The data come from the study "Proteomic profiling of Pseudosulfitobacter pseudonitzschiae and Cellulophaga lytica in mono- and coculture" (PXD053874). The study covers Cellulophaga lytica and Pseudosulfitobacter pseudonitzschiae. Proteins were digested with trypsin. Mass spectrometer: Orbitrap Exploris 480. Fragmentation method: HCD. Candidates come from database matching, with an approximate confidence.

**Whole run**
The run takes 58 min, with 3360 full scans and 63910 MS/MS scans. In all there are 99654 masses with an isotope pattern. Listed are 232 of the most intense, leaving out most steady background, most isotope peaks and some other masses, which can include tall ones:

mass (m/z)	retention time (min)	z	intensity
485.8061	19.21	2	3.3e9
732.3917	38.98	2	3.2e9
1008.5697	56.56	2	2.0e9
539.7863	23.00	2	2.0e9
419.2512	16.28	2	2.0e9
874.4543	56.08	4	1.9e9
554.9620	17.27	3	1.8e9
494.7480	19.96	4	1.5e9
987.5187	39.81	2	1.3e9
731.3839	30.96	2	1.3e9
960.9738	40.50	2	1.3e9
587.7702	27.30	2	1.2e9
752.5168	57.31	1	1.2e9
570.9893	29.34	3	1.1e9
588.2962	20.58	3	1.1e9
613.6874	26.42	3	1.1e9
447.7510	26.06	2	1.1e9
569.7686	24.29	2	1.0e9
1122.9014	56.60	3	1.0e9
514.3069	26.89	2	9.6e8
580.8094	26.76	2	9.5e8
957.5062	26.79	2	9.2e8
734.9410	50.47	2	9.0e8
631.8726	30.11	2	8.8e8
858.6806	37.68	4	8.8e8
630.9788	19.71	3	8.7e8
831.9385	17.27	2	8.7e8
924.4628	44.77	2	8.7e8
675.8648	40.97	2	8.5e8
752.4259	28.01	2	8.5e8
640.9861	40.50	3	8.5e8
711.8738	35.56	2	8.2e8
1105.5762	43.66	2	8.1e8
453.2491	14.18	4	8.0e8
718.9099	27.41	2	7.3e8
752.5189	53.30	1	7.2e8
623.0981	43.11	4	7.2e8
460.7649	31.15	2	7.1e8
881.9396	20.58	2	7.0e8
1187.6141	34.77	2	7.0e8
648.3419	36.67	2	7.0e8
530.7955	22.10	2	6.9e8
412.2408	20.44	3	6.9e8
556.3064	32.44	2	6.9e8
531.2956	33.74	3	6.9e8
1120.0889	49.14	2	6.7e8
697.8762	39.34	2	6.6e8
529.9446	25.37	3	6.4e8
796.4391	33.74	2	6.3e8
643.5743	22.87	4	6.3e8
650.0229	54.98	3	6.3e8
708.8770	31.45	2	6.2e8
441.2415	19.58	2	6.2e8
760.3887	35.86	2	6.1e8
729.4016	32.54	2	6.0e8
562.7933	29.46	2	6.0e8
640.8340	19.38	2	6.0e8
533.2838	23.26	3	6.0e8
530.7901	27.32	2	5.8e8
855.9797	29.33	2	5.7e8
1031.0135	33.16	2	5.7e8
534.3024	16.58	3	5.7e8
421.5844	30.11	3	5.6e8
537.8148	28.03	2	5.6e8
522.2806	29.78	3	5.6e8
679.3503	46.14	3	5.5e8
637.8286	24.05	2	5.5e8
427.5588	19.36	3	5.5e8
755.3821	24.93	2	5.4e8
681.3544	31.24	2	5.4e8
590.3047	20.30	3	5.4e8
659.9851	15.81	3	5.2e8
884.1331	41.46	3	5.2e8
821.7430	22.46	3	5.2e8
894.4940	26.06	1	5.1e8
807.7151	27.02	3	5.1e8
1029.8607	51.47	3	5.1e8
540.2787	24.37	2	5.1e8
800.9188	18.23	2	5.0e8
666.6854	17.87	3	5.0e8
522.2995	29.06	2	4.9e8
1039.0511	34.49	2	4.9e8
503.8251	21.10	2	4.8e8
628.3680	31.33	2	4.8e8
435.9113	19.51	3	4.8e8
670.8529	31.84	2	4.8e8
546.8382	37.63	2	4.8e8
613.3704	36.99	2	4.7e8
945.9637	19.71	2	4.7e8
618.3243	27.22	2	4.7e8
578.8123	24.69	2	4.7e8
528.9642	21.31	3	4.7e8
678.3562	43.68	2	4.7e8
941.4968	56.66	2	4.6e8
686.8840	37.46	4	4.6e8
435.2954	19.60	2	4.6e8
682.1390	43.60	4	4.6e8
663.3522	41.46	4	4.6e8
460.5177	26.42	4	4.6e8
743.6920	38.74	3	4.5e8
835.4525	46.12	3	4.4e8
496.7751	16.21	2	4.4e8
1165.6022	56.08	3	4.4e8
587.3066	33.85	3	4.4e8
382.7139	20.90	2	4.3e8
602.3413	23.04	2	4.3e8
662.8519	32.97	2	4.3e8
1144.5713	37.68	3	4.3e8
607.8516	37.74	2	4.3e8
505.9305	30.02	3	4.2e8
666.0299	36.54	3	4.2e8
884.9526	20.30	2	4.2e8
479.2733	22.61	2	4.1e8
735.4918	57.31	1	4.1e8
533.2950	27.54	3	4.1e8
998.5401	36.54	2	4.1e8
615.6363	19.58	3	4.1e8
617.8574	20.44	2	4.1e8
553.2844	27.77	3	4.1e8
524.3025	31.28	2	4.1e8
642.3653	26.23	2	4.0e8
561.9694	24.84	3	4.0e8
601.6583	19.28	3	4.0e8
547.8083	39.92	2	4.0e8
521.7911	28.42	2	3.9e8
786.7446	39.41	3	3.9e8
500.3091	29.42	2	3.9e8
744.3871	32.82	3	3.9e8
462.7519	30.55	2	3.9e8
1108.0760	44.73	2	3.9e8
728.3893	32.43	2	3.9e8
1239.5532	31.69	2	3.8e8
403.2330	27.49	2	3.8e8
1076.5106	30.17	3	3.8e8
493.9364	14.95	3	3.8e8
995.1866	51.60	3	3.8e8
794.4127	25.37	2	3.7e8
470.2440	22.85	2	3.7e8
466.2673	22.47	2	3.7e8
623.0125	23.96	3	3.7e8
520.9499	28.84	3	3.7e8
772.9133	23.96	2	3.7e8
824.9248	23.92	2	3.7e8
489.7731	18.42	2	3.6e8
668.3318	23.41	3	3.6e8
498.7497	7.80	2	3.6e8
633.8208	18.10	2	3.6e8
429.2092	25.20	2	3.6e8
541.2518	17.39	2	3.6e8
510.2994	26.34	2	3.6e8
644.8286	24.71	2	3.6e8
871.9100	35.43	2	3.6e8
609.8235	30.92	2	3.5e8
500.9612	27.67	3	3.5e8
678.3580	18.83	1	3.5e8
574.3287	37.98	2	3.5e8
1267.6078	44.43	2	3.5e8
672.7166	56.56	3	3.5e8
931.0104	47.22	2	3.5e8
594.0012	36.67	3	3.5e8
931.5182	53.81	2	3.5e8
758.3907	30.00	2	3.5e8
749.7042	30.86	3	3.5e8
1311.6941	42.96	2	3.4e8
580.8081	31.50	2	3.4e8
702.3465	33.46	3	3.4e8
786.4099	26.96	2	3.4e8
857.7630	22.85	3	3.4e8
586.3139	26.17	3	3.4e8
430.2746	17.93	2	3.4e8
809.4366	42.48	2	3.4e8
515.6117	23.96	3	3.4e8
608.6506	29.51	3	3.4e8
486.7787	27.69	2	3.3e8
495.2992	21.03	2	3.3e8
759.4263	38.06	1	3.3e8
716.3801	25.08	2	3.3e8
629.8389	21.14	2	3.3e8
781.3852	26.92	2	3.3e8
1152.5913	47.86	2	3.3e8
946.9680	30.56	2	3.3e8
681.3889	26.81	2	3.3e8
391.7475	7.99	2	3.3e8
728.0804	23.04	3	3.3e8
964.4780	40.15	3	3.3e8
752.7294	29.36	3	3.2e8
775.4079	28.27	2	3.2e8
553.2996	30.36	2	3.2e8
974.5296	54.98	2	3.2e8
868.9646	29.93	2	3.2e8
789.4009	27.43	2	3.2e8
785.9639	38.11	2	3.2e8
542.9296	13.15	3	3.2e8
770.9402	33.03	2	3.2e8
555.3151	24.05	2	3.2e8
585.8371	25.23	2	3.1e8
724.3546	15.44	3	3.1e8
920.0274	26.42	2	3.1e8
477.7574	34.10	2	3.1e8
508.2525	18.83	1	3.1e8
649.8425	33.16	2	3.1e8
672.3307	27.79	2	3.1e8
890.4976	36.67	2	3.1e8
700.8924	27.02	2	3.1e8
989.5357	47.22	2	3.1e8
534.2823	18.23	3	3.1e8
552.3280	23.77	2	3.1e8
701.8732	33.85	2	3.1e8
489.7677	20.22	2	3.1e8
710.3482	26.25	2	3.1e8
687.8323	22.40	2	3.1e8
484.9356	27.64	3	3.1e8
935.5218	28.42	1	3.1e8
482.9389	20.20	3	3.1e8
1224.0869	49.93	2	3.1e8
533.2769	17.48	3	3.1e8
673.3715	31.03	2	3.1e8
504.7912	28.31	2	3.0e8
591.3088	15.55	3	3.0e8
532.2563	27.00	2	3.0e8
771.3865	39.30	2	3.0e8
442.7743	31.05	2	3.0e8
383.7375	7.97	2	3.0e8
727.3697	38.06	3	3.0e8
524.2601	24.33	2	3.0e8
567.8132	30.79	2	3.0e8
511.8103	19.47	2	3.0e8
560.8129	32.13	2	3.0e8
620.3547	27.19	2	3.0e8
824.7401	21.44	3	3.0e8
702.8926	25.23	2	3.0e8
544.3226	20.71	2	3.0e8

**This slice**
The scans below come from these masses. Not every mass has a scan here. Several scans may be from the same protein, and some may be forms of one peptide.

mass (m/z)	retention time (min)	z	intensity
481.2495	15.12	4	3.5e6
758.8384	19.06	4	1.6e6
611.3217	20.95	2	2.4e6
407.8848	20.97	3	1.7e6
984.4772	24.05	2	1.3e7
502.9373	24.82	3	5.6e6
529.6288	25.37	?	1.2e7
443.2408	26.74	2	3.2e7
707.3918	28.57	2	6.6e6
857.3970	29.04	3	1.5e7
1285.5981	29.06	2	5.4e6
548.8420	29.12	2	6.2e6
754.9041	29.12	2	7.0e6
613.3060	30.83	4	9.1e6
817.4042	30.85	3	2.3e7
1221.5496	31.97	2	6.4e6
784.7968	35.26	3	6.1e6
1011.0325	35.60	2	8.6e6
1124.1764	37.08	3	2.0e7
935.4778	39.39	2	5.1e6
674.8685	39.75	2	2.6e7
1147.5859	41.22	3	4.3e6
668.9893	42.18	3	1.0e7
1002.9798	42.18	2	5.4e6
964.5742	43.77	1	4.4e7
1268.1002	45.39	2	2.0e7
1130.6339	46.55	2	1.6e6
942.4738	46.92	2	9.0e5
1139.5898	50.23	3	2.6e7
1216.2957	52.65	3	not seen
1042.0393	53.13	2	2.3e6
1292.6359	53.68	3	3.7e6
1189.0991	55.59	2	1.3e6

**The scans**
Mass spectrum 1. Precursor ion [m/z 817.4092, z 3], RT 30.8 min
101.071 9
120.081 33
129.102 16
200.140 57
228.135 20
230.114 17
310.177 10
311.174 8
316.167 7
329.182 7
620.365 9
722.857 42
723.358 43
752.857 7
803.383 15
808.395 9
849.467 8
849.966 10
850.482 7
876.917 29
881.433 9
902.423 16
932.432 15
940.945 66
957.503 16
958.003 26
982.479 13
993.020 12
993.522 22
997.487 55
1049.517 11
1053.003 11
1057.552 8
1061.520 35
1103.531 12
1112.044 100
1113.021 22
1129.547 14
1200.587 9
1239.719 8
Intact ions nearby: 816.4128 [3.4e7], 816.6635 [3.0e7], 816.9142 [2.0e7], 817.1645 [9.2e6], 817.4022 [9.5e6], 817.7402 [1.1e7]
Likeliest peptide: NITQIQFTFNVDRGENHFNR 0.90
Peak assignments:
752.857	y(12)(2+)
803.383	y(13)(2+)
876.917	y(14)(2+)
940.945	y(15)(2+)
997.487	y(16)(2+)
1061.520	y(17)(2+)
1112.044	y(18)(2+)
228.135	b(2)
329.182	b(3)
932.432	y(15)-NH3(2+)
1053.003	y(17)-NH3(2+)
1103.531	y(18)-NH3(2+)
311.174	b(3)-H2O
1129.547	b(19)-H2O(2+)
200.140	a(2)
230.114	internal-TQ
101.071	imm Q
120.081	imm F

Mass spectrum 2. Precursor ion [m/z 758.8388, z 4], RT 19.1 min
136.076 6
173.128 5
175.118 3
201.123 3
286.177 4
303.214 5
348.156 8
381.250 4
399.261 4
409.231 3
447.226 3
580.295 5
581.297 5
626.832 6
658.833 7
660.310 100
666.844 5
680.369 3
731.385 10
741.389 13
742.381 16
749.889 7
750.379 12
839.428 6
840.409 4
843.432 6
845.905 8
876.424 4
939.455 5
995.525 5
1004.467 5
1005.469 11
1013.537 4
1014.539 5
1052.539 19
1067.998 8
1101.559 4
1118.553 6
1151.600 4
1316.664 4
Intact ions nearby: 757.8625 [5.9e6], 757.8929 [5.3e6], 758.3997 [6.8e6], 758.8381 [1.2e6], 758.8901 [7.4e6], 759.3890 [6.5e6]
Likeliest peptide: unassigned

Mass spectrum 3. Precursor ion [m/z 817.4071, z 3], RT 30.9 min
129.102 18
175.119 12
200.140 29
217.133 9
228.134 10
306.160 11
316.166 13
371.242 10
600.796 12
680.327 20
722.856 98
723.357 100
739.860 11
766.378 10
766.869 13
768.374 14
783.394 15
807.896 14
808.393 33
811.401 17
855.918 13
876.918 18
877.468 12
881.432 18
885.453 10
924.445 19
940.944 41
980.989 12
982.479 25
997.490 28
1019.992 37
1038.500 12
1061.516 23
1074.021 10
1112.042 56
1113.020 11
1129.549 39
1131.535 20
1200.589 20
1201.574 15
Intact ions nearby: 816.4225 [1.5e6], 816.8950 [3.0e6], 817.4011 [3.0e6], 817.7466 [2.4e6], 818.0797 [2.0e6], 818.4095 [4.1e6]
The same precursor as scan 1 and at about the same time. Shared peaks include scan 1's b(2), y(14)(2+), y(15)(2+), y(16)(2+), y(17)(2+) and y(18)(2+).
Likeliest peptide: NITQIQFTFNVDRGENHFNR 0.90
Peak assignments:
175.119	y(1)
876.918	y(14)(2+)
940.944	y(15)(2+)
997.490	y(16)(2+)
1061.516	y(17)(2+)
1112.042	y(18)(2+)
228.134	b(2)
1129.549	b(19)-H2O(2+)
200.140	a(2)
811.401	p-H2O(3+)

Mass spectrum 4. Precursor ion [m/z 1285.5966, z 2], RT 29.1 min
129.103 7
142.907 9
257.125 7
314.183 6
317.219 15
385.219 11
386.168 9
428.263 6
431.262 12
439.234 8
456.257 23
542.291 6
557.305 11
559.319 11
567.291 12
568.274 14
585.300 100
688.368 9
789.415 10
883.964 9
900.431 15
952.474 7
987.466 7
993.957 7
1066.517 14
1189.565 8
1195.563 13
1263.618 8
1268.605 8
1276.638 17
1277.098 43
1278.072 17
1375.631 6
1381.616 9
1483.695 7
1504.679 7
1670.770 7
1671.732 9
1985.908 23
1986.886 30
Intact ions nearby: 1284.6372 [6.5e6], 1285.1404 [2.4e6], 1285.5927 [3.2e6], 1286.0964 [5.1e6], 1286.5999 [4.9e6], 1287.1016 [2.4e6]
Likeliest peptide: KANAAEPSMSTTWENYTEQNGLK 0.99
Peak assignments:
317.219	y(3)
431.262	y(4)
559.319	y(5)
688.368	y(6)
789.415	y(7)
952.474	y(8)
1066.517	y(9)
1195.563	y(10)
1670.770	y(14)
1985.908	y(17)
314.183	b(3)
385.219	b(4)
456.257	b(5)
585.300	b(6)
900.431	b(9)
987.466	b(10)
1189.565	b(12)
1375.631	b(13)
1504.679	b(14)
129.103	y(1)-H2O
542.291	y(5)-NH3
439.234	b(5)-NH3
567.291	b(6)-H2O
568.274	b(6)-NH3
428.263	a(5)
557.305	a(6)
1277.098	p-NH3(2+)
257.125	internal-ANA
386.168	internal-NAAE

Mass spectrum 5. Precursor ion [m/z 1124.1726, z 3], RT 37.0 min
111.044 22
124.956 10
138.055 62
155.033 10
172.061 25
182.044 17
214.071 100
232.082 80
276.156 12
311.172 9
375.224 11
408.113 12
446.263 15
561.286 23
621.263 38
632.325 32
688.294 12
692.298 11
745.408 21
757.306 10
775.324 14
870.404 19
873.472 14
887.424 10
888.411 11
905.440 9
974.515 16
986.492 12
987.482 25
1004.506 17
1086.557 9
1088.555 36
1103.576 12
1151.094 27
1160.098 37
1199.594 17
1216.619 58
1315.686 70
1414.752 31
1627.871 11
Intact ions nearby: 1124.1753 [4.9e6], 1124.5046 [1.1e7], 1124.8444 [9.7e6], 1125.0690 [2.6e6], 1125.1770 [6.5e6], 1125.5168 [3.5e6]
Likeliest peptide: not identified

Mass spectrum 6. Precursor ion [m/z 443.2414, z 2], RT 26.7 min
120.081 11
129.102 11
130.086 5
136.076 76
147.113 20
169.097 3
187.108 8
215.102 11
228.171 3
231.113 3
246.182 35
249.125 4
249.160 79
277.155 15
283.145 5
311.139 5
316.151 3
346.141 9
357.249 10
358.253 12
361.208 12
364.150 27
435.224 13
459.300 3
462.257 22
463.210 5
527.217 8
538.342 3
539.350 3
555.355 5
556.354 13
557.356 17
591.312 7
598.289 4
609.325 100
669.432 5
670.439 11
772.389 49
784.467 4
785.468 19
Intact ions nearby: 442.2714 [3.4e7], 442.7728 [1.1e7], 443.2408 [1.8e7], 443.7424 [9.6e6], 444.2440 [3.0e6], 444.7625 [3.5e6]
Likeliest peptide: LYFTDVK 0.99
Peak assignments:
147.113	y(1)
246.182	y(2)
361.208	y(3)
462.257	y(4)
609.325	y(5)
772.389	y(6)
277.155	b(2)
129.102	y(1)-H2O
130.086	y(1)-NH3
228.171	y(2)-H2O
591.312	y(5)-H2O
249.160	a(2)
187.108	internal-DV-CO
215.102	internal-DV
231.113	internal-FT-H2O
249.125	internal-FT
283.145	internal-YF-CO
311.139	internal-YF
316.151	internal-TDV
346.141	internal-FTD-H2O
364.150	internal-FTD
527.217	internal-YFTD
120.081	imm F
136.076	imm Y

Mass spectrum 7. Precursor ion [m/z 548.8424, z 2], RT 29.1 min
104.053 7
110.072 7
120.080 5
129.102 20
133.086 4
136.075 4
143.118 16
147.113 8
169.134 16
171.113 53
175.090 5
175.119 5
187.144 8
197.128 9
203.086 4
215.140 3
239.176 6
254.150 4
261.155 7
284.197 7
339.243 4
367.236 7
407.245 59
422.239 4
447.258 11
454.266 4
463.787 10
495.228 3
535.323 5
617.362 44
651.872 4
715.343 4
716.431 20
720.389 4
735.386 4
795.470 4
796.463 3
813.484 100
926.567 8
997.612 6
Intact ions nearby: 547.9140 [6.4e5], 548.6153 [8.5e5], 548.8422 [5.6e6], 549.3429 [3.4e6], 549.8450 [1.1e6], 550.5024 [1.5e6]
Likeliest peptide: VALPVGLSVNK 0.99
Peak assignments:
147.113	y(1)
261.155	y(2)
447.258	y(4)
617.362	y(6)
716.431	y(7)
813.484	y(8)
407.245	y(8)(2+)
926.567	y(9)
463.787	y(9)(2+)
997.612	y(10)
171.113	b(2)
284.197	b(3)
129.102	y(1)-H2O
795.470	y(8)-H2O
796.463	y(8)-NH3
143.118	a(2)
169.134	internal-PV-CO
197.128	internal-PV
254.150	internal-PVG
367.236	internal-LPVG
454.266	internal-PVGLS

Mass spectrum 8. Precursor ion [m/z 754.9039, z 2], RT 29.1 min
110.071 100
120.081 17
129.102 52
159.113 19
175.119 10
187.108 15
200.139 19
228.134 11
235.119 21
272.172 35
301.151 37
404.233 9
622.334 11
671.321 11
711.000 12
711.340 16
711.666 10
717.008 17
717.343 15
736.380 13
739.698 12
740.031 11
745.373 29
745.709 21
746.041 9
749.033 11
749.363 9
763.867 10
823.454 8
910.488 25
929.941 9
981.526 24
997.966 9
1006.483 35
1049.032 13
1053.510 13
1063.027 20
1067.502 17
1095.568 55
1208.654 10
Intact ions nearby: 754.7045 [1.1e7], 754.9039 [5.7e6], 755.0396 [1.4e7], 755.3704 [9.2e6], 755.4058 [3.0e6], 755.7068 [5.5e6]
Likeliest peptide: SVNINASYSDVVLK 0.90
Peak assignments:
823.454	y(7)
910.488	y(8)
981.526	y(9)
1095.568	y(10)
1208.654	y(11)
187.108	b(2)
301.151	b(3)
129.102	y(1)-H2O
159.113	a(2)

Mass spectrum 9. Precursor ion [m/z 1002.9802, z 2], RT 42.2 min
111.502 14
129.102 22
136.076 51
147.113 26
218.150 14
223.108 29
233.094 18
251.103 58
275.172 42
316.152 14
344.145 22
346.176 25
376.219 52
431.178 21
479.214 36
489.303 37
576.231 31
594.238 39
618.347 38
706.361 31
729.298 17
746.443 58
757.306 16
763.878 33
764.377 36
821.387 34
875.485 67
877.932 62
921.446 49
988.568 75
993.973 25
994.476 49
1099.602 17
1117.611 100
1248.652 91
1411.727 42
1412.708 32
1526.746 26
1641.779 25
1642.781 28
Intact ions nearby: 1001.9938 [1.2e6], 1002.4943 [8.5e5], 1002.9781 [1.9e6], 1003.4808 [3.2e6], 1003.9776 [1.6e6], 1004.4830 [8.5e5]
Likeliest peptide: YSLDDYMELEKELTGAK 0.99
Peak assignments:
147.113	y(1)
218.150	y(2)
275.172	y(3)
376.219	y(4)
489.303	y(5)
618.347	y(6)
746.443	y(7)
875.485	y(8)
988.568	y(9)
1117.611	y(10)
1248.652	y(11)
1411.727	y(12)
706.361	y(12)(2+)
1526.746	y(13)
763.878	y(13)(2+)
1641.779	y(14)
821.387	y(14)(2+)
877.932	y(15)(2+)
921.446	y(16)(2+)
251.103	b(2)
479.214	b(4)
594.238	b(5)
757.306	b(6)
129.102	y(1)-H2O
1099.602	y(10)-H2O
233.094	b(2)-H2O
346.176	b(3)-H2O
576.231	b(5)-H2O
223.108	a(2)
993.973	p-H2O(2+)
316.152	internal-SLD
344.145	internal-LDD
431.178	internal-SLDD
136.076	imm Y
764.377	y(13)(2+) iso1
994.476	p-H2O(2+) iso1
1642.781	y(14) iso1

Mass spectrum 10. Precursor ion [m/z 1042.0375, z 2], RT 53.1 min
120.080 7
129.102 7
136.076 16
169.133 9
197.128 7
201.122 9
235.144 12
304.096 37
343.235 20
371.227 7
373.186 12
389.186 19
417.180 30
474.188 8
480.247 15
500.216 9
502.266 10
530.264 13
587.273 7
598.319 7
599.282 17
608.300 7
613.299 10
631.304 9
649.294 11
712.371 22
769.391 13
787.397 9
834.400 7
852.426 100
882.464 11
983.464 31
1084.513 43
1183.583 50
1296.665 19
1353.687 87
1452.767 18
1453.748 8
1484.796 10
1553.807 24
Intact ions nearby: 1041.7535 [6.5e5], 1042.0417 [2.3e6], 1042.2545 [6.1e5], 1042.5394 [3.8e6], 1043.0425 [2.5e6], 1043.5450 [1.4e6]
Likeliest peptide: GMDILTVGIVTMPFQFEGK 0.99
Peak assignments:
480.247	y(4)
608.300	y(5)
852.426	y(7)
983.464	y(8)
1084.513	y(9)
1183.583	y(10)
1296.665	y(11)
1353.687	y(12)
1452.767	y(13)
1553.807	y(14)
304.096	b(3)
417.180	b(4)
530.264	b(5)
787.397	b(8)
129.102	y(1)-H2O
613.299	b(6)-H2O
712.371	b(7)-H2O
769.391	b(8)-H2O
389.186	a(4)
502.266	a(5)
201.122	internal-TV
371.227	internal-LTVG
373.186	internal-PFQ
649.294	internal-PFQFE
120.080	imm F

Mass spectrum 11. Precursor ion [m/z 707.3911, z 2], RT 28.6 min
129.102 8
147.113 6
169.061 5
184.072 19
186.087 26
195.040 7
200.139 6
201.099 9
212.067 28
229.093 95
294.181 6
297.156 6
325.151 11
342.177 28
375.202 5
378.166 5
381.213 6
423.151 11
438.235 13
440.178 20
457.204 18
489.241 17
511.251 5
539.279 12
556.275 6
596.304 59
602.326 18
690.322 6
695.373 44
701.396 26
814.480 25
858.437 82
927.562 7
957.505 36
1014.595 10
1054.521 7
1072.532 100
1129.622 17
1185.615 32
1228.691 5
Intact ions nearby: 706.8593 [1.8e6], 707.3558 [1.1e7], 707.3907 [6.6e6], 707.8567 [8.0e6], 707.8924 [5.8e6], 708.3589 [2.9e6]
Likeliest peptide: ANVDSLIVINNNK 0.99
Peak assignments:
147.113	y(1)
375.202	y(3)
489.241	y(4)
602.326	y(5)
701.396	y(6)
814.480	y(7)
927.562	y(8)
1014.595	y(9)
1129.622	y(10)
1228.691	y(11)
186.087	b(2)
129.102	y(1)-H2O
169.061	b(2)-NH3
695.373	b(7)-H2O
Likely also present: NNIDVYVGTGSFK (2+, m/z 707.36): b(2) 229.093, y(2) 294.181, b(3) 342.177, y(3) 381.213, y(4) 438.235, b(4) 457.204, y(5) 539.279, b(5) 556.275, y(6) 596.304, y(8) 858.437, y(9) 957.505, y(10) 1072.532, y(11) 1185.615

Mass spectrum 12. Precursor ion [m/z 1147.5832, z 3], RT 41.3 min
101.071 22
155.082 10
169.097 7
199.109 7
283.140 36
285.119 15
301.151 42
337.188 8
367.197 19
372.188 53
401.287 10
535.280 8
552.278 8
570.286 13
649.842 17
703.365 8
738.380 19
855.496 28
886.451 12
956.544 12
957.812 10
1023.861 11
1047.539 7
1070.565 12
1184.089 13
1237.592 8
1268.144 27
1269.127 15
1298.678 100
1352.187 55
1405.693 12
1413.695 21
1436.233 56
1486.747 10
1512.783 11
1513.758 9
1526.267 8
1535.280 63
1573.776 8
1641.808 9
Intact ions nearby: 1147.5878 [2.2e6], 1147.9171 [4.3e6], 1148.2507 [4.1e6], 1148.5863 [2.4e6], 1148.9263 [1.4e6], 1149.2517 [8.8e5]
Likeliest peptide: ATQAPTPAPAPAPEEKEIEVDPMNTPIEDLLR 0.90
Peak assignments:
401.287	y(3)
855.496	y(7)
956.544	y(8)
1070.565	y(9)
1298.678	y(11)
649.842	y(11)(2+)
1413.695	y(12)
1512.783	y(13)
1641.808	y(14)
1184.089	y(20)(2+)
1268.144	y(22)(2+)
1352.187	y(24)(2+)
1436.233	y(26)(2+)
1486.747	y(27)(2+)
1535.280	y(28)(2+)
1047.539	y(29)(3+)
301.151	b(3)
372.188	b(4)
570.286	b(6)
738.380	b(8)
1526.267	y(28)-H2O(2+)
155.082	b(2)-H2O
283.140	b(3)-H2O
552.278	b(6)-H2O
169.097	internal-AP
199.109	internal-PT
337.188	internal-PAPA
367.197	internal-APTP
101.071	imm Q

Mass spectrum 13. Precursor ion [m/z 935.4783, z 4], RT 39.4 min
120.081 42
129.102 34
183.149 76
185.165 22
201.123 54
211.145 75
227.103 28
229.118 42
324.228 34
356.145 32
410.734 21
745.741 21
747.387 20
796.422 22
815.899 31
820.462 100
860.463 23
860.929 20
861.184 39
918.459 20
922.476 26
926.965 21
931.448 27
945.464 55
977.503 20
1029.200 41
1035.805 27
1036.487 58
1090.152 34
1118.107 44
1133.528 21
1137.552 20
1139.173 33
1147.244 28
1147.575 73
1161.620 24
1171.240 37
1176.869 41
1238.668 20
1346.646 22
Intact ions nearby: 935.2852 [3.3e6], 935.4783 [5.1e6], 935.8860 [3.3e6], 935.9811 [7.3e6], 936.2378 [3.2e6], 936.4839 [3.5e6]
Likeliest peptide: EVAPEEPEVIKHTLFEDEKPEMDLIPTTNFIK 0.60; something else 0.40
Peak assignments:
820.462	y(7)
410.734	y(7)(2+)
1147.244	y(29)(3+)
229.118	b(2)
860.463	b(15)(2+)
129.102	y(1)-H2O
201.123	a(2)
324.228	internal-LIP
356.145	internal-PEE
120.081	imm F
1147.575	y(29)(3+) iso1

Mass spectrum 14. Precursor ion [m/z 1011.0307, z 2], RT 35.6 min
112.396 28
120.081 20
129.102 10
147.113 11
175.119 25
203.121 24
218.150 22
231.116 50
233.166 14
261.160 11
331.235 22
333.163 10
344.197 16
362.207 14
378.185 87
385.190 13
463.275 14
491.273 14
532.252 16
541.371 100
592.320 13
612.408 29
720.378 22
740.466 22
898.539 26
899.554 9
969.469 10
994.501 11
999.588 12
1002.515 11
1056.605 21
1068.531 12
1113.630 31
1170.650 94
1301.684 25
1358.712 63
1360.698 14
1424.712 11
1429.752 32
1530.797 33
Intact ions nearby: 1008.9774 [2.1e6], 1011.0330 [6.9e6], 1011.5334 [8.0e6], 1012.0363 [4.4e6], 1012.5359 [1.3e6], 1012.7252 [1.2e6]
Likeliest peptide: MVFITAGMGGGTGTGAAPIIAK 0.99
Peak assignments:
147.113	y(1)
218.150	y(2)
331.235	y(3)
541.371	y(5)
612.408	y(6)
740.466	y(8)
898.539	y(10)
999.588	y(11)
1056.605	y(12)
1113.630	y(13)
1170.650	y(14)
1301.684	y(15)
1358.712	y(16)
1429.752	y(17)
1530.797	y(18)
231.116	b(2)
378.185	b(3)
491.273	b(4)
592.320	b(5)
720.378	b(7)
129.102	y(1)-H2O
203.121	a(2)
463.275	a(4)
1002.515	p-NH3(2+)
233.166	internal-FI-CO
261.160	internal-FI
344.197	internal-FIT-H2O
362.207	internal-FIT
120.081	imm F

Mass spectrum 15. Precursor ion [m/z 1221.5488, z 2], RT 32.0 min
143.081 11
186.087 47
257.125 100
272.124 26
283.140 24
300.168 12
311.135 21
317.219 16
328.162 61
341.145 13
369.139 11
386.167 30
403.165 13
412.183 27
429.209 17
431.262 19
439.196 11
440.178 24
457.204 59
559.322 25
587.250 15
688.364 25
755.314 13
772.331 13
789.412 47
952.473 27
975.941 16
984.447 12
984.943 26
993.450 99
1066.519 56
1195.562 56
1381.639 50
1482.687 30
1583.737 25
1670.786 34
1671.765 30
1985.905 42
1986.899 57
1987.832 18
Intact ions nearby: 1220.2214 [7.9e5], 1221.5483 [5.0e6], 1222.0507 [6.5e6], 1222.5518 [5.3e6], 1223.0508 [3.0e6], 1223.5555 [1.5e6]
Compared with scan 4, the neutral mass is about 128.10 Da lighter. Shared peaks include that scan's y(4), y(5), y(6), y(7), y(8), y(9), y(10) and y(17). Moved by the same mass: scan 4's b(3) to 186.087 (b(2) here), b(4) to 257.125 (b(3) here), b(5) to 328.162 (b(4) here), b(6) to 457.204 (b(5) here), b(9) to 772.331 (b(8) here).
Likeliest peptide: ANAAEPSMSTTWENYTEQNGLK 0.99
Peak assignments:
317.219	y(3)
431.262	y(4)
559.322	y(5)
688.364	y(6)
789.412	y(7)
952.473	y(8)
1066.519	y(9)
1195.562	y(10)
1381.639	y(11)
1482.687	y(12)
1583.737	y(13)
1985.905	y(17)
993.450	y(17)(2+)
186.087	b(2)
257.125	b(3)
328.162	b(4)
457.204	b(5)
772.331	b(8)
984.447	y(17)-H2O(2+)
984.943	y(17)-NH3(2+)
311.135	b(4)-NH3
439.196	b(5)-H2O
440.178	b(5)-NH3
300.168	a(4)
429.209	a(5)
143.081	internal-AA
272.124	internal-AAE
386.167	internal-NAAE
403.165	internal-PSMS
1986.899	y(17) iso1

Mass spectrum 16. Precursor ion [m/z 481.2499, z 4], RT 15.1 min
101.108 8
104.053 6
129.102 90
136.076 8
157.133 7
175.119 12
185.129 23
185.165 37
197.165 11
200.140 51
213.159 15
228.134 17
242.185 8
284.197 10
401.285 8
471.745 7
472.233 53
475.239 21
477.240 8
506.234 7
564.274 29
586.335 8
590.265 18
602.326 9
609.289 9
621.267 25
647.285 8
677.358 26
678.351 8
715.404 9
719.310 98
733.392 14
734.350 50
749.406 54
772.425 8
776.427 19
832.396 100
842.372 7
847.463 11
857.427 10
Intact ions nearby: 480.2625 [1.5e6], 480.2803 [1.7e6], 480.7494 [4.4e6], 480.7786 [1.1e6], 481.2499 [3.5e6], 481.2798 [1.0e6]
Likeliest peptide: AKEHYAASGHDGSPIILR 0.45; something else 0.55
Peak assignments:
175.119	y(1)
401.285	y(3)
200.140	b(2)
647.285	b(13)-H2O(2+)
101.108	imm K
136.076	imm Y
Likely also present: KLEDNWR (2+, m/z 480.75): b(2) 242.185, y(3) 475.239, y(4) 590.265, y(5) 719.310, y(6) 832.396

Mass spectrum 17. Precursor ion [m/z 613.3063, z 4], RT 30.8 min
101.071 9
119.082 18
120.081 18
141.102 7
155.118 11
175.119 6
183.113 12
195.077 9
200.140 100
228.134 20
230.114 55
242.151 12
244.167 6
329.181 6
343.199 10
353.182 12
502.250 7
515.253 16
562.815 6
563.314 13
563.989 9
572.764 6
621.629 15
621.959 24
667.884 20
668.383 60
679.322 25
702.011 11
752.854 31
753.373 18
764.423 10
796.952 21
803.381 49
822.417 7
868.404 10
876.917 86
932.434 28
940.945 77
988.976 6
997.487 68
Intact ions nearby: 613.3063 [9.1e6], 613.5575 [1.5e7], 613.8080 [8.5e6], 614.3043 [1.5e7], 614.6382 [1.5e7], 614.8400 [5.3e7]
Same neutral mass as scan 3, in a different charge state and at about the same time. Recurring here: that scan's b(2), y(1), y(14)(2+), y(15)(2+) and y(16)(2+).
Likeliest peptide: NITQIQFTFNVDRGENHFNR 0.99
Peak assignments:
175.119	y(1)
515.253	y(8)(2+)
572.764	y(9)(2+)
679.322	y(11)(2+)
752.854	y(12)(2+)
803.381	y(13)(2+)
876.917	y(14)(2+)
940.945	y(15)(2+)
997.487	y(16)(2+)
228.134	b(2)
329.181	b(3)
868.404	y(14)-NH3(2+)
932.434	y(15)-NH3(2+)
988.976	y(16)-NH3(2+)
200.140	a(2)
230.114	internal-TQ
242.151	internal-QI
343.199	internal-ITQ
101.071	imm Q
120.081	imm F

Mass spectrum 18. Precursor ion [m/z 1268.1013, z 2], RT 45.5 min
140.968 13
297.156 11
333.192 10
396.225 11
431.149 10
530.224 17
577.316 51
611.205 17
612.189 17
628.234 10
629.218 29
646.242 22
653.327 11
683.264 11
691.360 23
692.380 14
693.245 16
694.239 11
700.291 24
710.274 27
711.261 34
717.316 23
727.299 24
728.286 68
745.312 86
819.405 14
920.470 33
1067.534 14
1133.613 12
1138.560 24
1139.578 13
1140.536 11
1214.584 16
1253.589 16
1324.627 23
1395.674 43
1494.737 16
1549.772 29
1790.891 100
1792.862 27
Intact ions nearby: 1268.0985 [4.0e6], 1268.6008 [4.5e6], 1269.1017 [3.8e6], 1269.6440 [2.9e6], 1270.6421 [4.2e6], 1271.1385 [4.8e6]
Likeliest peptide: none found

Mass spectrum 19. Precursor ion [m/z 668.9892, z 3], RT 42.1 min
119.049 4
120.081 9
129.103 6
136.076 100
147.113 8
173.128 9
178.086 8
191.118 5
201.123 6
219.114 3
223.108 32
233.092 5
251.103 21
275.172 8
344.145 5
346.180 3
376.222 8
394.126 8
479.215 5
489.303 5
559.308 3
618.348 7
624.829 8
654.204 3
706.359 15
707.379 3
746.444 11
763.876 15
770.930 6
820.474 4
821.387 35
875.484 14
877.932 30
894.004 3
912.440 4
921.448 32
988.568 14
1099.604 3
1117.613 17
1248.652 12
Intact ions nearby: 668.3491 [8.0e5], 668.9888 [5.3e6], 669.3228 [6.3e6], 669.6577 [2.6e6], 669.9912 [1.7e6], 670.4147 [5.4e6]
The same neutral mass as scan 9, at another charge and at about the same time. Shared peaks include scan 9's y(9), y(10), y(11), y(12)(2+), y(13)(2+), y(14)(2+), y(15)(2+) and y(16)(2+).
Likeliest peptide: YSLDDYMELEKELTGAK 0.99
Peak assignments:
147.113	y(1)
275.172	y(3)
376.222	y(4)
489.303	y(5)
618.348	y(6)
746.444	y(7)
875.484	y(8)
988.568	y(9)
1117.613	y(10)
559.308	y(10)(2+)
1248.652	y(11)
624.829	y(11)(2+)
706.359	y(12)(2+)
763.876	y(13)(2+)
821.387	y(14)(2+)
877.932	y(15)(2+)
921.448	y(16)(2+)
251.103	b(2)
479.215	b(4)
129.103	y(1)-H2O
201.123	y(2)-NH3
1099.604	y(10)-H2O
912.440	y(16)-H2O(2+)
233.092	b(2)-H2O
346.180	b(3)-H2O
223.108	a(2)
344.145	internal-LDD
394.126	internal-DDY
136.076	imm Y

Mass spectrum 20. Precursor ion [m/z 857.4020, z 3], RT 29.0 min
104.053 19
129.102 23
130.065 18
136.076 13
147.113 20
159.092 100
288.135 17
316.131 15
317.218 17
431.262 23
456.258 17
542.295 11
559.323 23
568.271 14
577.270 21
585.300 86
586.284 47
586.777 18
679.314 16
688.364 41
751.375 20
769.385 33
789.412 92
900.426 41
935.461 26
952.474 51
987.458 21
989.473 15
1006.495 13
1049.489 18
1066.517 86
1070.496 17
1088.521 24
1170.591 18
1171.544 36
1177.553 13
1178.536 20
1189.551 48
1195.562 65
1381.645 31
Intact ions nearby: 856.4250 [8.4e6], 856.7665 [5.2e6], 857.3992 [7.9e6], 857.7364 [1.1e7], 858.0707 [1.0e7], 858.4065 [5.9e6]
Same neutral mass as scan 4, at another charge and at about the same time. Shared peaks include that scan's y(3), y(4), y(5), y(6), y(7), y(8), y(9) and y(10).
Likeliest peptide: KANAAEPSMSTTWENYTEQNGLK 0.99
Peak assignments:
147.113	y(1)
317.218	y(3)
431.262	y(4)
559.323	y(5)
688.364	y(6)
789.412	y(7)
952.474	y(8)
1066.517	y(9)
1195.562	y(10)
1381.645	y(11)
456.258	b(5)
585.300	b(6)
769.385	b(8)
900.426	b(9)
987.458	b(10)
1189.551	b(12)
129.102	y(1)-H2O
542.295	y(5)-NH3
1049.489	y(9)-NH3
1177.553	y(10)-H2O
1178.536	y(10)-NH3
568.271	b(6)-NH3
751.375	b(8)-H2O
1070.496	b(11)-H2O
1171.544	b(12)-H2O
679.314	b(13)-H2O(2+)
288.135	internal-TW
316.131	internal-WE
104.053	imm M
136.076	imm Y
159.092	imm W

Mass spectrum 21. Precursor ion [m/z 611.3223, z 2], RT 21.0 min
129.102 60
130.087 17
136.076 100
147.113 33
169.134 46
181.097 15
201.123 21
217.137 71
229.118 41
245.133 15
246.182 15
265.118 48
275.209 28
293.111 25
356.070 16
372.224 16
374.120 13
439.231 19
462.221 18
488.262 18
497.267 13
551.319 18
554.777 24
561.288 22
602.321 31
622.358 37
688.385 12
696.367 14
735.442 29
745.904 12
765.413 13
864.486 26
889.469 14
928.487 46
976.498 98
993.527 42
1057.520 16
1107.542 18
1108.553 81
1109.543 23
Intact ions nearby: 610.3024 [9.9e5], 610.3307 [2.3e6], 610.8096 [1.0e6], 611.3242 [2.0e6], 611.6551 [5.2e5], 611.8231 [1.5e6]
Likeliest peptide: IDEELAFEKK 0.99
Peak assignments:
147.113	y(1)
275.209	y(2)
551.319	y(4)
622.358	y(5)
735.442	y(6)
864.486	y(7)
993.527	y(8)
497.267	y(8)(2+)
1108.553	y(9)
554.777	y(9)(2+)
229.118	b(2)
129.102	y(1)-H2O
130.087	y(1)-NH3
976.498	y(8)-NH3
488.262	y(8)-H2O(2+)
1057.520	b(9)-H2O
201.123	a(2)
602.321	p-H2O(2+)
374.120	internal-DEE

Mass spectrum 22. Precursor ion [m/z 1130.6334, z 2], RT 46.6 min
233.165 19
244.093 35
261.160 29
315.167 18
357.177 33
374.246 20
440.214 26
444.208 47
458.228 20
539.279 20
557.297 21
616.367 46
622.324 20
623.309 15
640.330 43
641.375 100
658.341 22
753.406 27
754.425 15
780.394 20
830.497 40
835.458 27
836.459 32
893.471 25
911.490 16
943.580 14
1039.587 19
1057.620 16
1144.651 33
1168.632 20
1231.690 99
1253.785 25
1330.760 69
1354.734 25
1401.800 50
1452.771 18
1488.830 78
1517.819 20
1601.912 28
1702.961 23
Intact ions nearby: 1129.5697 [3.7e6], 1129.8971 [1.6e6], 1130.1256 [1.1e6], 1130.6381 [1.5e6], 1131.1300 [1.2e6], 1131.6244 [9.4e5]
Likeliest peptide: TVNELTLSAVSSNITINELLK isolated at M+1 0.99
Peak assignments:
616.367	y(5)
830.497	y(7)
943.580	y(8)
1057.620	y(9)
1144.651	y(10)
1231.690	y(11)
1330.760	y(12)
1401.800	y(13)
1488.830	y(14)
1601.912	y(15)
1702.961	y(16)
315.167	b(3)
444.208	b(4)
557.297	b(5)
658.341	b(6)
539.279	b(5)-H2O
640.330	b(6)-H2O
911.490	b(9)-H2O
244.093	internal-NE
357.177	internal-NEL
458.228	internal-NELT

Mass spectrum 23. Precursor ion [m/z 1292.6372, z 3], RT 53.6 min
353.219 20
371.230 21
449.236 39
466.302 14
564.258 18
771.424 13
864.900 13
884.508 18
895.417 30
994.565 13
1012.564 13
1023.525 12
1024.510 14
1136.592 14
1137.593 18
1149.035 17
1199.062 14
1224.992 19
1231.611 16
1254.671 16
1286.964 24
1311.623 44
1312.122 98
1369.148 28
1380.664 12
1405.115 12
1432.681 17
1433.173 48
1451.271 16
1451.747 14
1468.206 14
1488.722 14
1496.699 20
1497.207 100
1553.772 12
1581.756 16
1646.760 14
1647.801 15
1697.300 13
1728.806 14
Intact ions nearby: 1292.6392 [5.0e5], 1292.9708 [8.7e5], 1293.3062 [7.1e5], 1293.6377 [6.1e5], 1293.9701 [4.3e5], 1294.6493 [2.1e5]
Likeliest peptide: LGVTLTEGLGAGANPEVGEQAAIESMEDIKSMLDSNTK 0.90
Peak assignments:
449.236	y(4)
564.258	y(5)
895.417	y(8)
1023.525	y(9)
1136.592	y(10)
1380.664	y(12)
1149.035	y(21)(2+)
1311.623	y(24)(2+)
1432.681	y(27)(2+)
1468.206	y(28)(2+)
1496.699	y(29)(2+)
1581.756	y(31)(2+)
371.230	b(4)
771.424	b(8)
884.508	b(9)
1012.564	b(11)
1254.671	b(14)
353.219	b(4)-H2O
466.302	b(5)-H2O
994.565	b(11)-H2O
1647.801	b(33)-H2O(2+)
1286.964	p-NH3(3+)
1137.593	y(10) iso1
1312.122	y(24)(2+) iso1
1433.173	y(27)(2+) iso1

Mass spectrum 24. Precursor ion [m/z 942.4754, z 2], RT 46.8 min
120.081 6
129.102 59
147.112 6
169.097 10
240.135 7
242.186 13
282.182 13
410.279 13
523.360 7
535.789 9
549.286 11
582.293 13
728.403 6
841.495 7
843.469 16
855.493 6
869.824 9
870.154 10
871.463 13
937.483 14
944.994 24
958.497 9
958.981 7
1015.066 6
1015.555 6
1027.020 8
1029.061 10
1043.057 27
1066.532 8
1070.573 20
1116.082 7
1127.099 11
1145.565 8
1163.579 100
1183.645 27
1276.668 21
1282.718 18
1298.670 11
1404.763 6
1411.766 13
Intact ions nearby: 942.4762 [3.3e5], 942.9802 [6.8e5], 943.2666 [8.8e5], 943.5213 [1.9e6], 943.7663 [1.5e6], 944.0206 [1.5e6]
Likeliest peptide: EIEVDPMNTPIEDLLR 0.35; something else 0.65
Peak assignments:
855.493	y(7)
1070.573	y(9)
535.789	y(9)(2+)
1298.670	y(11)

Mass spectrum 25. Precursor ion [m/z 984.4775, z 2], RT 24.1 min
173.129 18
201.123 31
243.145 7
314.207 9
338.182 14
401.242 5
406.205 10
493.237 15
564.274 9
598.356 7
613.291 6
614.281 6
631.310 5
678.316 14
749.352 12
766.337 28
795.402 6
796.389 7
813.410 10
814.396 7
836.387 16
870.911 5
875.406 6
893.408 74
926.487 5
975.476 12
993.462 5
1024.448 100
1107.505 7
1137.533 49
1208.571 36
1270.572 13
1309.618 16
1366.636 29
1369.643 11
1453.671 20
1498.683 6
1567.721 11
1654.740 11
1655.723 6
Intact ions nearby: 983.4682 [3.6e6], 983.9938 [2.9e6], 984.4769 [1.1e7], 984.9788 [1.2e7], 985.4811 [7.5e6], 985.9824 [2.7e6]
Likeliest peptide: TVLSNSGTAIMGSANASGSSR 0.99
Peak assignments:
406.205	y(4)
493.237	y(5)
564.274	y(6)
678.316	y(7)
749.352	y(8)
836.387	y(9)
893.408	y(10)
1024.448	y(11)
1137.533	y(12)
1208.571	y(13)
1309.618	y(14)
1366.636	y(15)
1453.671	y(16)
1567.721	y(17)
1654.740	y(18)
201.123	b(2)
314.207	b(3)
401.242	b(4)
813.410	b(9)-H2O
814.396	b(9)-NH3
926.487	b(10)-H2O
173.129	a(2)
975.476	p-H2O(2+)
Likely also present: IINKEVYNNIPDTDYR (2+, m/z 984.00): y(2) 338.182, b(5) 598.356, y(6) 766.337, y(8) 993.462, y(9) 1107.505, y(10) 1270.572, y(11) 1369.643, y(12) 1498.683

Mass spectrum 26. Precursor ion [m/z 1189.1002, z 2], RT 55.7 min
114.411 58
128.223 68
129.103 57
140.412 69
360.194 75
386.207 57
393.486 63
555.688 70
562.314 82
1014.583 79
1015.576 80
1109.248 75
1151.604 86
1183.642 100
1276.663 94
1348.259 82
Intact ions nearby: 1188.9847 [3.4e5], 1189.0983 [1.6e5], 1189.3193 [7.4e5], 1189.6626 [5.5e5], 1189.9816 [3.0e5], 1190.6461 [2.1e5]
Likeliest peptide: no peptide assigned

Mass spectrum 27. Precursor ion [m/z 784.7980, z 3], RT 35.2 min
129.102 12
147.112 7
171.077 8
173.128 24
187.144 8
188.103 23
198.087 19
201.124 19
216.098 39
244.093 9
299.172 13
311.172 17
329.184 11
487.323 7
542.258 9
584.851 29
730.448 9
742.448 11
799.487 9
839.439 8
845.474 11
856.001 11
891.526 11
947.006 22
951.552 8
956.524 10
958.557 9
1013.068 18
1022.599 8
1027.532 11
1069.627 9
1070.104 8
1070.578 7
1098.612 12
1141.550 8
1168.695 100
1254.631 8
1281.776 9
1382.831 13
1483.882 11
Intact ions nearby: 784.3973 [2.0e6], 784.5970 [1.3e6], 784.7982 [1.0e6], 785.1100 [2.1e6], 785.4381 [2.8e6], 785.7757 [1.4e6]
Likeliest peptide: unassigned

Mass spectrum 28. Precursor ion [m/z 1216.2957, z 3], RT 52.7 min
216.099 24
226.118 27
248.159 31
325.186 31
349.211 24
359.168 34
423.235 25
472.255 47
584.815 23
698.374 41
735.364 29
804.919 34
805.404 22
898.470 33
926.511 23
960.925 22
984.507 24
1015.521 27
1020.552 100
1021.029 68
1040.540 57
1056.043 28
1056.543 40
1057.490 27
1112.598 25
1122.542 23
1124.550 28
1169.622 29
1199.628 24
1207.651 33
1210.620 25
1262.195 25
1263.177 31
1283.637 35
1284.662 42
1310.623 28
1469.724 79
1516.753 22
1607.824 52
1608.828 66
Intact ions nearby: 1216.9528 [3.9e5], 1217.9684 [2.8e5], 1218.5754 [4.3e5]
Likeliest peptide: TNAGFINDKYWLLAPFNLVWDKDNITFTTTK 0.90
Peak assignments:
248.159	y(2)
349.211	y(3)
698.374	y(6)
1040.540	y(9)
584.815	y(10)(2+)
1283.637	y(11)
1469.724	y(12)
735.364	y(12)(2+)
898.470	y(15)(2+)
1056.043	y(18)(2+)
1112.598	y(19)(2+)
216.099	b(2)
1124.550	b(10)
1310.623	b(11)
1607.824	b(14)
1516.753	b(26)-H2O(2+)
1210.620	p-NH3(3+)
472.255	internal-PFNL
1056.543	y(18)(2+) iso1
1608.828	b(14) iso1

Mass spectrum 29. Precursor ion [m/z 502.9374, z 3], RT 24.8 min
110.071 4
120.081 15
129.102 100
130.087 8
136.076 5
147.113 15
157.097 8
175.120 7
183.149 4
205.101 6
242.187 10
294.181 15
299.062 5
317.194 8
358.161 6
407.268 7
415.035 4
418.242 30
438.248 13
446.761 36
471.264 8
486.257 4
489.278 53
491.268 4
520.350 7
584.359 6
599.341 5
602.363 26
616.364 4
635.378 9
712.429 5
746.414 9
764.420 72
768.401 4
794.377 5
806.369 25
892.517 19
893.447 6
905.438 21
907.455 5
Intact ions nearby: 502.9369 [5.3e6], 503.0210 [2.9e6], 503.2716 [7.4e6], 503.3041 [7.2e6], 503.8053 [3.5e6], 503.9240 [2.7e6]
Likeliest peptide: AGFSKADEVLATAAR 0.99
Peak assignments:
175.120	y(1)
317.194	y(3)
418.242	y(4)
489.278	y(5)
602.363	y(6)
806.369	b(8)
905.438	b(9)
471.264	y(5)-H2O
120.081	imm F
Likely also present: LKEDILFK (2+, m/z 503.30): y(1) 147.113, b(2) 242.187, y(2) 294.181, y(3) 407.268, b(4) 486.257, y(4) 520.350, b(5) 599.341, y(5) 635.378, b(6) 712.429, y(6) 764.420, y(7) 892.517

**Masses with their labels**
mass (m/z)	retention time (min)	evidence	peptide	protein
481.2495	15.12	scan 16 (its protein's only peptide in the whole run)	AKEHYAASGHDGSPIILR (only a guess)	ABC transporter substrate-binding protein (A0A9Q2NMA8), if the peptide is right (rests on one peptide)
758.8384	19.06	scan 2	unassigned	-
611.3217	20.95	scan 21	IDEELAFEKK	ftsZ
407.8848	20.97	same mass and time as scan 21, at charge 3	IDEELAFEKK	ftsZ
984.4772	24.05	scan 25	TVLSNSGTAIMGSANASGSSR	ftsZ
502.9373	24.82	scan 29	AGFSKADEVLATAAR	ftsZ
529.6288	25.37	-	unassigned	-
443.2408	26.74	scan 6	LYFTDVK	Selenophosphate synthetase (F0RAN8)
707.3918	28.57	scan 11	ANVDSLIVINNNK	ftsZ
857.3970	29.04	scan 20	KANAAEPSMSTTWENYTEQNGLK	Selenophosphate synthetase (F0RAN8)
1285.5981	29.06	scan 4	KANAAEPSMSTTWENYTEQNGLK	Selenophosphate synthetase (F0RAN8)
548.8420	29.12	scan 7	VALPVGLSVNK	Adhesin domain-containing protein (F0RFE4)
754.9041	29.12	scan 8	SVNINASYSDVVLK	Adhesin domain-containing protein (F0RFE4)
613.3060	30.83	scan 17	NITQIQFTFNVDRGENHFNR	Selenophosphate synthetase (F0RAN8)
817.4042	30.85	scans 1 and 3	NITQIQFTFNVDRGENHFNR	Selenophosphate synthetase (F0RAN8)
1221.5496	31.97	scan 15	ANAAEPSMSTTWENYTEQNGLK	Selenophosphate synthetase (F0RAN8)
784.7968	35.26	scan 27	unassigned	-
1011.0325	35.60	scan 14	MVFITAGMGGGTGTGAAPIIAK	ftsZ
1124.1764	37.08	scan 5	unassigned	-
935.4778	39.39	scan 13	EVAPEEPEVIKHTLFEDEKPEMDLIPTTNFIK (uncertain)	ftsZ, if the peptide is right
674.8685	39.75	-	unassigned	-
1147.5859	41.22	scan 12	ATQAPTPAPAPAPEEKEIEVDPMNTPIEDLLR	ftsZ
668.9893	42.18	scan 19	YSLDDYMELEKELTGAK	ftsZ
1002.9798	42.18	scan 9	YSLDDYMELEKELTGAK	ftsZ
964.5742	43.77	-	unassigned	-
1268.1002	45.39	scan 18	unassigned	-
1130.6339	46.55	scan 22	TVNELTLSAVSSNITINELLK isolated at M+1	Adhesin domain-containing protein (F0RFE4)
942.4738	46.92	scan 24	EIEVDPMNTPIEDLLR (only a guess)	ftsZ, if the peptide is right
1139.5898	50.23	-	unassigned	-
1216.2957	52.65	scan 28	TNAGFINDKYWLLAPFNLVWDKDNITFTTTK	Selenophosphate synthetase (F0RAN8)
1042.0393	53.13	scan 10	GMDILTVGIVTMPFQFEGK	ftsZ
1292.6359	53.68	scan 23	LGVTLTEGLGAGANPEVGEQAAIESMEDIKSMLDSNTK	ftsZ
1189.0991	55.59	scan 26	unassigned	-

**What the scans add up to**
- Scans 1, 3, 4, 6, 15, 17, 20 and 28: 5 peptides of Selenophosphate synthetase (Celly_0596, F0RAN8). These scans cover residues 56-75, 109-139, 186-208 and 222-228 of its 232 residues.
- Scans 7, 8 and 22: 3 peptides of Adhesin domain-containing protein (Celly_0051, F0RFE4). These scans cover residues 347-367, 419-429 and 450-463 of its 463 residues.
- Scans 9, 10, 11, 12, 14, 19, 21, 23, 25 and 29: 9 peptides of Cell division protein FtsZ (ftsZ, F0RDT7). These scans cover residues 70-129, 133-151, 166-178, 190-204, 225-245, 509-525, 536-545 and 551-582 of its 657 residues. Scans 13 and 24 may belong here too.